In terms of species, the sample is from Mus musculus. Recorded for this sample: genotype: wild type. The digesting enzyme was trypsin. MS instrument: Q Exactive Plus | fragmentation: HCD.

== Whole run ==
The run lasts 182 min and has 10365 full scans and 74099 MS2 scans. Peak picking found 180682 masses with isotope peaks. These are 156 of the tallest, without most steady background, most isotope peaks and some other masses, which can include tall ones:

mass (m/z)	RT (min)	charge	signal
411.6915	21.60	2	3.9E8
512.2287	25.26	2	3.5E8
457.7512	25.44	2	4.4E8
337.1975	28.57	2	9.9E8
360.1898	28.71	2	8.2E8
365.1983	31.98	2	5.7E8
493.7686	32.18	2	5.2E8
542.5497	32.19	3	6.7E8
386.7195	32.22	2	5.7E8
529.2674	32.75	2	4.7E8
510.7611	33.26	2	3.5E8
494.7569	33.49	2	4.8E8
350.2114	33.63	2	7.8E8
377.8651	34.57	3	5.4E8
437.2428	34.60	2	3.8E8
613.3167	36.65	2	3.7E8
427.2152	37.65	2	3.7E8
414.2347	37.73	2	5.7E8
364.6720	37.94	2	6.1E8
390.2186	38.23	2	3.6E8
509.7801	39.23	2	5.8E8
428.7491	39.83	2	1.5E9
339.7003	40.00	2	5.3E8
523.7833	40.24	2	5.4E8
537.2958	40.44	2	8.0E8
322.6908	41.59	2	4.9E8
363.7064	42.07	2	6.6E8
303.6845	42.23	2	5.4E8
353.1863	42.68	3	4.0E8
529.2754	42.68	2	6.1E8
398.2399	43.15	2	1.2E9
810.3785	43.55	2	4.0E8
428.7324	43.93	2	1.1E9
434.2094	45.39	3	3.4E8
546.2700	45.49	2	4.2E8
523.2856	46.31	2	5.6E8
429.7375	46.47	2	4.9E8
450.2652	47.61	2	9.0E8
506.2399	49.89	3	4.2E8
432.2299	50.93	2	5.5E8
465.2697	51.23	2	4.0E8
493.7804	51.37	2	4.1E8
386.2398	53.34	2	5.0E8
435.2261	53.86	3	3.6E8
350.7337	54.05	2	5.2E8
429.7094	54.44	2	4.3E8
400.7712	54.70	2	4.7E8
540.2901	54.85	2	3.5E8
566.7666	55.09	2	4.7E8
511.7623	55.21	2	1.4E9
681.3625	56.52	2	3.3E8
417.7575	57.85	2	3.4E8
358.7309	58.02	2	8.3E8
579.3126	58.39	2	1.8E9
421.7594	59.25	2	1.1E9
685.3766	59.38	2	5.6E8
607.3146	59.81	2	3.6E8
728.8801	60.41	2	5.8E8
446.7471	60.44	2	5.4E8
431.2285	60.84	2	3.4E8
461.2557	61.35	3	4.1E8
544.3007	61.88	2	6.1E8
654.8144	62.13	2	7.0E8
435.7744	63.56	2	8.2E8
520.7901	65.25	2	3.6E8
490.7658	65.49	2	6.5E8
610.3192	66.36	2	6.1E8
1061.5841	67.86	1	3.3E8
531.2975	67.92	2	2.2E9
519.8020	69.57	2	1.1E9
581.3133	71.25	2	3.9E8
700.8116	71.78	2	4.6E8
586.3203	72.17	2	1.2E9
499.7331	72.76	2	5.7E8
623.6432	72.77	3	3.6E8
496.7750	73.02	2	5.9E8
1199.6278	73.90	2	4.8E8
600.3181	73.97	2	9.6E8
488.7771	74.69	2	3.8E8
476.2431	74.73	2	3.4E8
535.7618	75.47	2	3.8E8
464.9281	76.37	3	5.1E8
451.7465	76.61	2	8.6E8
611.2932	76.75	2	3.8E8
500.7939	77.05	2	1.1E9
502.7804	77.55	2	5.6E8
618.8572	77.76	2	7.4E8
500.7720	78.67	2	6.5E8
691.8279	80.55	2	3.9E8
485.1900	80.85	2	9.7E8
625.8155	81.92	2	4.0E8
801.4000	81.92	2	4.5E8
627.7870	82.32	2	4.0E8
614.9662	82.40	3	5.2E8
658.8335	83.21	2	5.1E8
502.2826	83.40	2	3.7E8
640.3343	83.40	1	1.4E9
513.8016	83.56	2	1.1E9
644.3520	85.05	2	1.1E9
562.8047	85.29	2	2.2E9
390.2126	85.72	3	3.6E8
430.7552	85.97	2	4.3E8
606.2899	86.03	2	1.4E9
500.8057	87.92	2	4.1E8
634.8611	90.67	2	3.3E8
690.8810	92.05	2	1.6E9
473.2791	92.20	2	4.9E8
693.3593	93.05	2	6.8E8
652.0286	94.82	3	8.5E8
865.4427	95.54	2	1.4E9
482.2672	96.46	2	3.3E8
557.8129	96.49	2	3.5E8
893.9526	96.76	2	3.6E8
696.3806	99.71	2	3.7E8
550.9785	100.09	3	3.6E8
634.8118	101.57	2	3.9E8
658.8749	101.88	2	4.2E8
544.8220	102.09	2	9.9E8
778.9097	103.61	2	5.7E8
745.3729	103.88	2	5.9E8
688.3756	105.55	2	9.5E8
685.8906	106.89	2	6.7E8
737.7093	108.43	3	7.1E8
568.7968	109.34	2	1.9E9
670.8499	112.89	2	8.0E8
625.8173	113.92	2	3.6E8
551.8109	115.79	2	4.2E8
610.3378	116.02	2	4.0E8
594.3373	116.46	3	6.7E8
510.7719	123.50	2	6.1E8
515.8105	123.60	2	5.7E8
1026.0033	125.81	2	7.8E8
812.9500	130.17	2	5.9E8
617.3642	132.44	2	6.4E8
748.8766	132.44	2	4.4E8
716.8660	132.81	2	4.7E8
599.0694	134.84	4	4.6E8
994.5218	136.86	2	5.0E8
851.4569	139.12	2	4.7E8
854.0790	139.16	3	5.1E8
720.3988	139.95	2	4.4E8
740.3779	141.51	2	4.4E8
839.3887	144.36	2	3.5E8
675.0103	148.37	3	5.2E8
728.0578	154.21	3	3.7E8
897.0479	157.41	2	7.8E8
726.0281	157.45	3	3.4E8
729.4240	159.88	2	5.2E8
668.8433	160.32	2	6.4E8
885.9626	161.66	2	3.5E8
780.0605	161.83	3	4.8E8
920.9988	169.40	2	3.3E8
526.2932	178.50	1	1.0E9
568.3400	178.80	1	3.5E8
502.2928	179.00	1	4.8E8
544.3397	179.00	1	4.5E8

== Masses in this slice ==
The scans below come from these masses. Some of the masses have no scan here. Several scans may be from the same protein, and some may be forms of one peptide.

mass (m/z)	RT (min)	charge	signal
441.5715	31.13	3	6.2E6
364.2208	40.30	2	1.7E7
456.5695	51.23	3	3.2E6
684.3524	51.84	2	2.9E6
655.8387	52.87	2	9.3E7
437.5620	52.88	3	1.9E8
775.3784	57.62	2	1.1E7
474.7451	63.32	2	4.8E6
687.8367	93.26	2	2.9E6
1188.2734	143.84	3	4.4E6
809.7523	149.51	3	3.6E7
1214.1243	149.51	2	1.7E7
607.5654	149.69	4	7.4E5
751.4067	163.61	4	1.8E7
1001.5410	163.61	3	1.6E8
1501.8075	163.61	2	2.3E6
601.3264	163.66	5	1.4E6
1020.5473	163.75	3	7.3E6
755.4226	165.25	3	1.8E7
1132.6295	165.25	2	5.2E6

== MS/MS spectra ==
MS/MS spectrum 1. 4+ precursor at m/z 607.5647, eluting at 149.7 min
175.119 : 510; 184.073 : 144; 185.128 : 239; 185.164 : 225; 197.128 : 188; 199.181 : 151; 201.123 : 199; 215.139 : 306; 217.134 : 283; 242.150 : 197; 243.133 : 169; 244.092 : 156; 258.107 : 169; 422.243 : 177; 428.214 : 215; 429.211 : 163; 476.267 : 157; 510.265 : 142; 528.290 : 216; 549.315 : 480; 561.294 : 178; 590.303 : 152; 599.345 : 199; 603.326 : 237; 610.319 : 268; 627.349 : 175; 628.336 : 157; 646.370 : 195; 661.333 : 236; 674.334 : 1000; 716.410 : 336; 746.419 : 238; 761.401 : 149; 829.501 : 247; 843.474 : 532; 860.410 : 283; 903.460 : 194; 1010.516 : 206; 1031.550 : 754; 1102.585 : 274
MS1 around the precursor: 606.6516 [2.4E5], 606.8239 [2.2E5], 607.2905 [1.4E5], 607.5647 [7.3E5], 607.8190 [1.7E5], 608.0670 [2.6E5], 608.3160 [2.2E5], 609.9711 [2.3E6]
Interpreted peaks: b(5) 429.211; b(6)-H2O 510.265; b(7)-NH3 610.319; b(7) 627.349; y(6) 674.334; y(7) 860.410
Top candidate: TAGAQVVLTDQELQLWPSDLDK - about even, 60%; alternatively something unlisted - about even, 40%

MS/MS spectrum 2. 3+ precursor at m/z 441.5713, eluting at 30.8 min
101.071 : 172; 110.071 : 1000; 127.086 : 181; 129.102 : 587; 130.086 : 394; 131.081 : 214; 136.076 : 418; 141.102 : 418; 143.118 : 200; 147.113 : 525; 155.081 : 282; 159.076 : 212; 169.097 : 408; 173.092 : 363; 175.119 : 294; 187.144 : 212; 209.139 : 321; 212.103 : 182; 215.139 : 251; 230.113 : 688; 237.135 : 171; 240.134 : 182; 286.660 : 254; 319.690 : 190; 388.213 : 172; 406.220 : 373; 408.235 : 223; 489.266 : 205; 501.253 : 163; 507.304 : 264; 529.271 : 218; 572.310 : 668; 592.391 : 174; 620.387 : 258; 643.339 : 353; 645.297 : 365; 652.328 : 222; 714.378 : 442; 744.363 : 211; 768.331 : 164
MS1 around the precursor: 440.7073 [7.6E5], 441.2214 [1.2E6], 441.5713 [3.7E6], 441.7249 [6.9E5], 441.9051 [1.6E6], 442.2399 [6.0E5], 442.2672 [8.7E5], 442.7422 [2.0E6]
Interpreted peaks: imm. H 110.071; y(1)-H2O 129.102; y(1)-NH3 130.086; y(1) 147.113; b(2)-NH3 237.135; b(4) 408.235; b(5) 507.304; b(9)-H2O++ 529.271; a(6) 592.391; b(6) 620.387
Top candidate: RPPGVLH(+57.02)C(+57.02)TTK - about even, 40%; alternatively something unlisted - about even, 60%

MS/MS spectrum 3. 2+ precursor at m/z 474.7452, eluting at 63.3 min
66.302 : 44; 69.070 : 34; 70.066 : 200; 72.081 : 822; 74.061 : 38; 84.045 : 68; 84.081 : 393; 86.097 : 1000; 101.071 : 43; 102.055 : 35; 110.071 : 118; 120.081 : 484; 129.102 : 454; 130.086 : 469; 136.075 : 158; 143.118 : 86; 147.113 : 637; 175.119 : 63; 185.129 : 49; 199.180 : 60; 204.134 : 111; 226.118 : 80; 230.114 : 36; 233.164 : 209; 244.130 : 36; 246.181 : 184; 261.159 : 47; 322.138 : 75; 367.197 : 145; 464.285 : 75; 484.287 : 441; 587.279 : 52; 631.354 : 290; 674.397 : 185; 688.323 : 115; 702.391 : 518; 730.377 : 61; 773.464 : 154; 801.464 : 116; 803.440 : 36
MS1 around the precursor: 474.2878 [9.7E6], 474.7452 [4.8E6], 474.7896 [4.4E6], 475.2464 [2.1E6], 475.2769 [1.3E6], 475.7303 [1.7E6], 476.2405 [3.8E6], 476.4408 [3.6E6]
Interpreted peaks: imm. T 74.061; imm. K-NH3 84.081; imm. L/I 86.097; imm. F 120.081; y(1)-H2O 129.102; y(1)-NH3 130.086; imm. Y 136.075; y(1) 147.113; y(2) 204.134; a(2) 233.164; b(2) 261.159; internal TGY 322.138; y(3) 367.197; y(5) 587.279; y(6) 688.323
Top candidate: IFTGYYGK - almost certain, 98%

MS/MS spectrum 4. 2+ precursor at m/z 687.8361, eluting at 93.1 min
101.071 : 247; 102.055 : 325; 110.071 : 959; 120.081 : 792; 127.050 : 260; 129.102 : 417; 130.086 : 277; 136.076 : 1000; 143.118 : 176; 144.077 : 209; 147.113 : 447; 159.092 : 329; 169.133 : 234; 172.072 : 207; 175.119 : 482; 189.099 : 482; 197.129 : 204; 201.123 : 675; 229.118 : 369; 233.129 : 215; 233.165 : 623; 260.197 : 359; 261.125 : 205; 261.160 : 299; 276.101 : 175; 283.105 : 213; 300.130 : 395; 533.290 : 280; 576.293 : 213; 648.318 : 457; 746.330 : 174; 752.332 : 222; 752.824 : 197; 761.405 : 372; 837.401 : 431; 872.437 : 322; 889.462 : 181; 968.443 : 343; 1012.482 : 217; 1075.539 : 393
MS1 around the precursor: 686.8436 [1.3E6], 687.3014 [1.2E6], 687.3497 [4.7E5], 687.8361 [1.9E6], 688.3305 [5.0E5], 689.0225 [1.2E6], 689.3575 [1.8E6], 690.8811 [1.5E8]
Interpreted peaks: imm. Q 101.071; y(1)-H2O 129.102; y(1)-NH3 130.086; a(1) 144.077; y(1) 147.113; imm. W 159.092; b(1) 172.072; y(2) 260.197; b(2)-NH3 283.105; b(2) 300.130; y(6) 648.318; y(7) 761.405; y(8)-NH3 872.437; y(8) 889.462; y(9) 1075.539
Top candidate: (+57.02)-NQWQLSADDLK - highly likely, 85%; alternatively something unlisted - less likely, 15%

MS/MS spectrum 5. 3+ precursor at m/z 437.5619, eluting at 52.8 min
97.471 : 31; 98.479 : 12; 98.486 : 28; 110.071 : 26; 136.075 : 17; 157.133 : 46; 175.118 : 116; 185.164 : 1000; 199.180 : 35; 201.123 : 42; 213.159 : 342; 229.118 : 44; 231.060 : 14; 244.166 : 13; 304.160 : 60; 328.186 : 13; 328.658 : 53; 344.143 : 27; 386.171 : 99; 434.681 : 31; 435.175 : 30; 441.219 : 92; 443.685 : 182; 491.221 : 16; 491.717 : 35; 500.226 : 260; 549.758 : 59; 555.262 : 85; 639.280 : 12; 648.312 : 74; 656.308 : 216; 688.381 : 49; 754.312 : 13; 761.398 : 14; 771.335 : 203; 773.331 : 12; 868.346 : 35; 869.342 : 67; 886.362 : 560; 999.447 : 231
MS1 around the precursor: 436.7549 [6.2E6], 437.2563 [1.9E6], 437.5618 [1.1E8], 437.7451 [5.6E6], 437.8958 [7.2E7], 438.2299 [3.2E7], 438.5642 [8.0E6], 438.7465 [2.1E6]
Interpreted peaks: imm. H 110.071; y(1) 175.118; a(2) 185.164; internal LD-CO 201.123; b(2) 213.159; internal LD 229.118; internal DD 231.060; y(2) 304.160; internal VLD 328.186; y(5)++ 328.658; internal LDD 344.143; y(6)++ 386.171; y(7)-H2O++ 434.681; y(7)-NH3++ 435.175; y(3) 441.219; y(7)++ 443.685; y(8)-H2O++ 491.221; y(8)-NH3++ 491.717; y(8)++ 500.226; y(9)++ 549.758; y(4) 555.262; y(5)-NH3 639.280; y(5) 656.308; y(6)-NH3 754.312; y(6) 771.335; y(7)-H2O 868.346; y(7)-NH3 869.342; y(7) 886.362; y(8) 999.447
Top candidate: VLVLDDTNHER - almost certain, 99%

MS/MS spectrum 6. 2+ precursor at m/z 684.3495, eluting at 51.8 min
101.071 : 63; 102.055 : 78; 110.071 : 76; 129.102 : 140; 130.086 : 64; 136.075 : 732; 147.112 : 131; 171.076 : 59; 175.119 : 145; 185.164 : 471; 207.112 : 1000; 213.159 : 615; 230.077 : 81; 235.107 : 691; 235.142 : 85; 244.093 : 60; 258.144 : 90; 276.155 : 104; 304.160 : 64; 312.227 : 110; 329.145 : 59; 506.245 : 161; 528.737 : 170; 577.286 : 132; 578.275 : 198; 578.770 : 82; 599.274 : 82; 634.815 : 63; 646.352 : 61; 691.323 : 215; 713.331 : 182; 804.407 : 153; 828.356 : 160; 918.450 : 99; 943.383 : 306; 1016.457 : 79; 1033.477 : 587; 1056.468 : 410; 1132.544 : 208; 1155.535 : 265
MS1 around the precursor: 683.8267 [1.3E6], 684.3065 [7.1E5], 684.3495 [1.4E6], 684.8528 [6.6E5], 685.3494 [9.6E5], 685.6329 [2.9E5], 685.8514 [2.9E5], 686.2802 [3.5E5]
Compared with scan 5, this peptide measures about 57.02 Da heavier. The peaks in common include that scan's b(2), y(1) and y(2). Moved by the same mass, divided by the ion's charge: that scan's y(5) to 713.331, y(6) to 828.356, y(7) to 943.383, y(8) to 1056.468, y(8)++ to 528.737.
Interpreted peaks: imm. E 102.055; imm. H 110.071; y(1) 175.119; a(2) 185.164; b(2) 213.159; y(2) 304.160; b(3) 312.227; y(8)++ 528.737; y(9)++ 578.275; y(10)++ 634.815; y(5) 713.331; y(6) 828.356; y(7) 943.383; y(8) 1056.468; y(9) 1155.535
Top candidate: VLVLDDTNH(+57.02)ER - more likely than not, 70%; alternatively something unlisted - less likely, 30%

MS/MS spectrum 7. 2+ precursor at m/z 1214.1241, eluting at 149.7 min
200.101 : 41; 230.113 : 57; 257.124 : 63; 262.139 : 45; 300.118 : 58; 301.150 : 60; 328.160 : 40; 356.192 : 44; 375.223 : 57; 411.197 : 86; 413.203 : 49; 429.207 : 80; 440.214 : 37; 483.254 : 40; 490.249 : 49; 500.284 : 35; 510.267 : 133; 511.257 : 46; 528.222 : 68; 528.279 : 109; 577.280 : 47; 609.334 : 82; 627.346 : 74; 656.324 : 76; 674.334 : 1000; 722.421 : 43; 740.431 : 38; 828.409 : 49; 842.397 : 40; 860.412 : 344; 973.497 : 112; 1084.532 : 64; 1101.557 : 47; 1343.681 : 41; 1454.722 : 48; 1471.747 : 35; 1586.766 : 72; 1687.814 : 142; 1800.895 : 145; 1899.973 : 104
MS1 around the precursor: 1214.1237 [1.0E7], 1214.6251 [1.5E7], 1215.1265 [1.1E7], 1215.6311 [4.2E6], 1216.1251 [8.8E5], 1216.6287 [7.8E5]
Interpreted peaks: internal AQ 200.101; b(3) 230.113; internal GAQ 257.124; y(2) 262.139; internal PSD 300.118; b(4) 301.150; internal AGAQ 328.160; internal GAQV 356.192; y(3) 375.223; b(5)-H2O 411.197; internal PSDL 413.203; b(5) 429.207; y(4) 490.249; a(6) 500.284; b(6)-H2O 510.267; b(6) 528.279; y(5) 577.280; b(7)-H2O 609.334; b(7) 627.346; y(6)-H2O 656.324; y(6) 674.334; b(8)-H2O 722.421; b(8) 740.431; y(7)-H2O 842.397; y(7) 860.412; y(8) 973.497; y(9)-NH3 1084.532; y(9) 1101.557; y(11) 1343.681; y(12) 1471.747; y(13) 1586.766; y(14) 1687.814; y(15) 1800.895; y(16) 1899.973
Top candidate: TAGAQVVLTDQELQLWPSDLDK - almost certain, 99%

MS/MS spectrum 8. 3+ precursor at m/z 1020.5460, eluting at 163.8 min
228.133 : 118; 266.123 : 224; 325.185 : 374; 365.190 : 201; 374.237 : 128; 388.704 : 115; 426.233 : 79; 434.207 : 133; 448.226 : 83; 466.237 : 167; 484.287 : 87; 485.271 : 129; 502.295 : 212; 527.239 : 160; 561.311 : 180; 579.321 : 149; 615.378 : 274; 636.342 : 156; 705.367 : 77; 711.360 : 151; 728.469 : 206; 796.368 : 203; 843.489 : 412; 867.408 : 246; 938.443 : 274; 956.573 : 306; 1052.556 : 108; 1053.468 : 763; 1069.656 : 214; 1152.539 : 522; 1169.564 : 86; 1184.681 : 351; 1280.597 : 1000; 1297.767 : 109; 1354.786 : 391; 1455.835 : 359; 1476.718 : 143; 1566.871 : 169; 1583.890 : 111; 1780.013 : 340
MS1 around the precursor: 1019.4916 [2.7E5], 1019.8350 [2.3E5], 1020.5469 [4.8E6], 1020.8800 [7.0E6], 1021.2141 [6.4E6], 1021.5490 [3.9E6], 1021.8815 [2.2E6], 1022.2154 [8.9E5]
Interpreted peaks: internal VQ 228.133; b(2) 266.123; internal VQP 325.185; b(3) 365.190; y(3) 374.237; internal PVQT 426.233; b(8)++ 434.207; b(4)-H2O 448.226; b(4) 466.237; y(4)-H2O 484.287; y(4)-NH3 485.271; y(4) 502.295; b(10)++ 527.239; b(5)-H2O 561.311; b(5) 579.321; y(5) 615.378; b(6) 636.342; b(7) 796.368; y(7) 843.489; b(8) 867.408; b(9) 938.443; y(8) 956.573; b(10) 1053.468; y(9) 1069.656; b(11) 1152.539; y(10) 1184.681; b(12) 1280.597; y(11) 1297.767; y(12) 1354.786; y(13) 1455.835; b(14) 1476.718; y(14)-NH3 1566.871; y(14) 1583.890; y(16) 1780.013
Top candidate: (+57.02)-AHVTLGC(+57.02)AADVQPVQTGLDLLDILQQVK - about even, 60%; alternatively AH(+57.02)VTLGC(+57.02)AADVQPVQTGLDLLDILQQVK - less likely, 15%; alternatively something unlisted - less likely, 25%
The peaks do not settle the modification site.

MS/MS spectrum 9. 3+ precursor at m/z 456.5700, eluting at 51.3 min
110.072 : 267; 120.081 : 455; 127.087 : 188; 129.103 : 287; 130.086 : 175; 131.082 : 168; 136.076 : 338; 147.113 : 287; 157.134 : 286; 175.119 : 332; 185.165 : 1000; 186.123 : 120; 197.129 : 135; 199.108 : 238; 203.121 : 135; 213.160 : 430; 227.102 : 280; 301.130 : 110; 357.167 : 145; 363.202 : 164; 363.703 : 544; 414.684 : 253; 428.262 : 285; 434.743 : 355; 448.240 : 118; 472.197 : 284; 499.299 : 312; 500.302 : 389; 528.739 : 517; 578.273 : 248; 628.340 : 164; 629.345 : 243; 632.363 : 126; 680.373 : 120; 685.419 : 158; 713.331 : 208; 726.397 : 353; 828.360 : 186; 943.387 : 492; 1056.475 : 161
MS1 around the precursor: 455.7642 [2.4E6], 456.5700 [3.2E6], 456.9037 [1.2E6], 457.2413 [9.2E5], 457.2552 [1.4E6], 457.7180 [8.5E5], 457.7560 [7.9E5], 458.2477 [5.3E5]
Compared with scan 5, the neutral mass is about 57.02 Da heavier. Shared peaks include that scan's b(2) and y(1). Moved by the same mass, divided by the ion's charge: scan 5's y(5) to 713.331, y(5)++ to 357.167, y(6) to 828.360, y(6)++ to 414.684, y(7) to 943.387.
Interpreted peaks: imm. H 110.072; y(1) 175.119; a(2) 185.165; b(2) 213.160; y(5)++ 357.167; y(6)++ 414.684; y(7)++ 472.197; y(8)++ 528.739; y(9)++ 578.273; y(5) 713.331; y(6) 828.360; y(7) 943.387; y(8) 1056.475
Top candidate: VLVLDDTNH(+57.02)ER - more likely than not, 65%; alternatively VLVLDDTNHE(+57.02)R - less likely, 5%; alternatively something unlisted - less likely, 30%
The peaks do not settle the modification site.

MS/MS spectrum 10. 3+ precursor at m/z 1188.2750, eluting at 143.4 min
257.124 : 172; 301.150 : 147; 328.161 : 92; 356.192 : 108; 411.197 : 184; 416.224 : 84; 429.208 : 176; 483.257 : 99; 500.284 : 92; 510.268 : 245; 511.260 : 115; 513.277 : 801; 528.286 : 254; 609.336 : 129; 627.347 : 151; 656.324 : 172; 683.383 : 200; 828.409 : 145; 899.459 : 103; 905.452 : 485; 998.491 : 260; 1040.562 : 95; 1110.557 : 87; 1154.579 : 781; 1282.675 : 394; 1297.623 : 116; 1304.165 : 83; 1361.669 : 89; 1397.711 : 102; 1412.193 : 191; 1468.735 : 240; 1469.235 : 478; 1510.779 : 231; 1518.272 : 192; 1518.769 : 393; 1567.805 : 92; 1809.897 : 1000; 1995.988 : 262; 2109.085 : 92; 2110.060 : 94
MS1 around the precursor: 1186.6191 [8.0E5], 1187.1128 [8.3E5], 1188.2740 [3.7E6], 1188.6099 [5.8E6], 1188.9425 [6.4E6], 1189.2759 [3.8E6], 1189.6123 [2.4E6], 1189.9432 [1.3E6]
Relative to scan 7, this peptide measures about 1135.57 Da heavier. The peaks in common include scan 7's b(4), b(5) and b(7). Moved by the same mass: scan 7's y(2) to 1397.711 (y(14) here), y(3) to 1510.779 (y(15) here), y(6) to 1809.897 (y(18) here), y(7) to 1995.988 (y(19) here).
Interpreted peaks: internal GAQ 257.124; b(4) 301.150; internal AGAQ 328.161; internal GAQV 356.192; b(5)-H2O 411.197; y(4) 416.224; b(5) 429.208; b(6)-H2O 510.268; y(5) 513.277; b(7)-H2O 609.336; b(7) 627.347; internal PSDLDK 656.324; y(7) 683.383; y(9) 899.459; y(18)++ 905.452; y(19)++ 998.491; y(21)-NH3++ 1110.557; y(12) 1154.579; y(13) 1282.675; y(24)++ 1304.165; y(25)++ 1361.669; y(14) 1397.711; y(26)++ 1412.193; y(27)++ 1468.735; b(28)++ 1469.235; y(15) 1510.779; y(28)++ 1518.272; y(28)++ 13C 1518.769; y(18) 1809.897; y(19) 1995.988
Top candidate: TAGAQVVLTDQELQLWPSDLDKPSASEGLPPGSR - almost certain, 99%

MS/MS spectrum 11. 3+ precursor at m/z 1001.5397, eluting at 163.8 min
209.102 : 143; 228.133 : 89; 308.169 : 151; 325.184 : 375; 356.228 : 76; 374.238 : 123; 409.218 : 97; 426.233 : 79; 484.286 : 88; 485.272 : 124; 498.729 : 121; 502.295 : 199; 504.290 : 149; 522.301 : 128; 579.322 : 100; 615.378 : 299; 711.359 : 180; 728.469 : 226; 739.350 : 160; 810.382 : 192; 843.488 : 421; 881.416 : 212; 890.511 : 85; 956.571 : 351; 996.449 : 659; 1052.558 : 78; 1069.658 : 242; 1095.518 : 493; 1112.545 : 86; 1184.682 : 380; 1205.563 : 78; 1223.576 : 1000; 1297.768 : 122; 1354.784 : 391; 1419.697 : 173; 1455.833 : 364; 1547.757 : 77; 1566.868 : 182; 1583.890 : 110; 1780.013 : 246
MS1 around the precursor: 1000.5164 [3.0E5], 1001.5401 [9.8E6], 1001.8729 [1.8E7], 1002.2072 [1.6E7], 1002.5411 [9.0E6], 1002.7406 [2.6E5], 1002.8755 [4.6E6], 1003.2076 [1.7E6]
Interpreted peaks: b(2) 209.102; internal VQ 228.133; b(3) 308.169; internal VQP 325.184; y(3)-H2O 356.228; y(3) 374.238; b(4) 409.218; internal PVQT 426.233; y(4)-H2O 484.286; y(4)-NH3 485.272; b(10)++ 498.729; y(4) 502.295; b(5)-H2O 504.290; b(5) 522.301; b(6) 579.322; y(5) 615.378; a(7) 711.359; y(6) 728.469; b(7) 739.350; b(8) 810.382; y(7) 843.488; y(16)++ 890.511; y(8) 956.571; b(10) 996.449; y(9) 1069.658; b(11) 1095.518; y(10) 1184.682; b(12)-H2O 1205.563; b(12) 1223.576; y(11) 1297.768; y(12) 1354.784; b(14) 1419.697; y(13) 1455.833; b(15) 1547.757; y(14)-NH3 1566.868; y(14) 1583.890; y(16) 1780.013
Top candidate: AHVTLGC(+57.02)AADVQPVQTGLDLLDILQQVK - almost certain, 99%

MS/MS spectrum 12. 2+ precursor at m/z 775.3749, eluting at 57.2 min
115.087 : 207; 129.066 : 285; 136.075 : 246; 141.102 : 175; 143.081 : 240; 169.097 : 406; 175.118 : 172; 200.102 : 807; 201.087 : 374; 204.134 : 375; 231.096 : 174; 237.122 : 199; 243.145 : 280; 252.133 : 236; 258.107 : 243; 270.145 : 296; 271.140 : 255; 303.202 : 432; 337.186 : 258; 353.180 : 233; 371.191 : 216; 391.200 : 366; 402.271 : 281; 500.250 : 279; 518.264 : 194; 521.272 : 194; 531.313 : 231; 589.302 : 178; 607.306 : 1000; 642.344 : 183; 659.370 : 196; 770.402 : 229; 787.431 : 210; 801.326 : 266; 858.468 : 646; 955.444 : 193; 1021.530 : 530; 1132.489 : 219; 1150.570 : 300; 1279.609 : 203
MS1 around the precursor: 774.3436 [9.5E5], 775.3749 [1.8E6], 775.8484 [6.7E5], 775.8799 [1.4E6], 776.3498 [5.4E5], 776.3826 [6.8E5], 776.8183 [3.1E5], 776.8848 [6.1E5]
Interpreted peaks: no assignments
Top candidate: none found

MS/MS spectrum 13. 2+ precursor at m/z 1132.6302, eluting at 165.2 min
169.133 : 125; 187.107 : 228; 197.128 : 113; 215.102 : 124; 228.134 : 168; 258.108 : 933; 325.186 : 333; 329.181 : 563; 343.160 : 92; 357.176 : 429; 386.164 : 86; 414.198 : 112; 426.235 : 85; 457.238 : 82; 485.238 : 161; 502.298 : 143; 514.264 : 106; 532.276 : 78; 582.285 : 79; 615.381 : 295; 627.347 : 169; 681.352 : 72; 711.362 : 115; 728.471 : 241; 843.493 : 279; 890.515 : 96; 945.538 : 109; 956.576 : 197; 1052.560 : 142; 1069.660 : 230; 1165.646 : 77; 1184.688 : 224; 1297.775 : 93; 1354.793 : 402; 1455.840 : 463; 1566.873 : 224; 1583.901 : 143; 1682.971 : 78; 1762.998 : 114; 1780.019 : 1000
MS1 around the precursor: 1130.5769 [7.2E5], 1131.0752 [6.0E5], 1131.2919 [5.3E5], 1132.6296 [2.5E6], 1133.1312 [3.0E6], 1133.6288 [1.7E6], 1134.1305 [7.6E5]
Relative to scan 11, the neutral mass is about 738.35 Da lighter. The peaks in common include that scan's y(9), y(10), y(11), y(12), y(13), y(14), y(16) and y(16)++. Shifted by that mass: scan 11's b(11) to 357.176 (b(4) here), b(14) to 681.352 (b(7) here).
Interpreted peaks: internal PV-CO 169.133; internal DV-CO 187.107; internal PV 197.128; internal DV 215.102; internal VQ 228.134; b(3) 258.108; internal VQP 325.186; a(4) 329.181; internal DVQ 343.160; b(4) 357.176; internal ADVQ 414.198; internal PVQT 426.235; a(5) 457.238; b(5) 485.238; y(4) 502.298; b(6) 582.285; y(5) 615.381; b(7) 681.352; y(6) 728.471; y(7) 843.493; y(16)++ 890.515; y(17)-H2O++ 945.538; y(8) 956.576; y(9) 1069.660; y(10) 1184.688; y(11) 1297.775; y(12) 1354.793; y(13) 1455.840; y(14)-NH3 1566.873; y(14) 1583.901; y(15) 1682.971; y(16)-NH3 1762.998; y(16) 1780.019
Top candidate: AADVQPVQTGLDLLDILQQVK - almost certain, 99%

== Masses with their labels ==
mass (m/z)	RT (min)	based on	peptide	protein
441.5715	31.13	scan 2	RPPGVLH(+57.02)C(+57.02)TTK (only a guess)	Cnp, if the peptide is right
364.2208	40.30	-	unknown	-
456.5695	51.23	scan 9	VLVLDDTNH(+57.02)ER (uncertain)	Cnp, if the peptide is right
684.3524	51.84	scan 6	VLVLDDTNH(+57.02)ER (uncertain)	Cnp, if the peptide is right
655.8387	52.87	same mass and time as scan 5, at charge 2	VLVLDDTNHER	Cnp
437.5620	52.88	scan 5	VLVLDDTNHER	Cnp
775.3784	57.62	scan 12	unknown	-
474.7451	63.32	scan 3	IFTGYYGK	Cnp
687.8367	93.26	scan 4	(+57.02)-NQWQLSADDLK	Cnp
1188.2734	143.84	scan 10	TAGAQVVLTDQELQLWPSDLDKPSASEGLPPGSR	Cnp
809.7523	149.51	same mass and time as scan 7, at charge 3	TAGAQVVLTDQELQLWPSDLDK	Cnp
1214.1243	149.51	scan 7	TAGAQVVLTDQELQLWPSDLDK	Cnp
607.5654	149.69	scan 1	TAGAQVVLTDQELQLWPSDLDK (uncertain)	Cnp, if the peptide is right
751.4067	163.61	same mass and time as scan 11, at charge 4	AHVTLGC(+57.02)AADVQPVQTGLDLLDILQQVK	Cnp
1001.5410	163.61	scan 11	AHVTLGC(+57.02)AADVQPVQTGLDLLDILQQVK	Cnp
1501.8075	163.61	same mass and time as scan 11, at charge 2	AHVTLGC(+57.02)AADVQPVQTGLDLLDILQQVK	Cnp
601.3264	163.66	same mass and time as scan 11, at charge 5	AHVTLGC(+57.02)AADVQPVQTGLDLLDILQQVK	Cnp
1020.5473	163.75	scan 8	(+57.02)-AHVTLGC(+57.02)AADVQPVQTGLDLLDILQQVK (uncertain)	Cnp, if the peptide is right
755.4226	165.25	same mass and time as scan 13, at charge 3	AADVQPVQTGLDLLDILQQVK	Cnp
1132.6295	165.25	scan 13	AADVQPVQTGLDLLDILQQVK	Cnp

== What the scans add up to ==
- Scans 3, 4, 5, 7, 10, 11 and 13: 7 peptides of 2',3'-cyclic-nucleotide 3'-phosphodiesterase (Cnp, P16330). These scans cover residues 117-127, 164-174, 294-355 and 392-399 of its 420 residues. Scans 1, 2, 6, 8 and 9 may belong here too.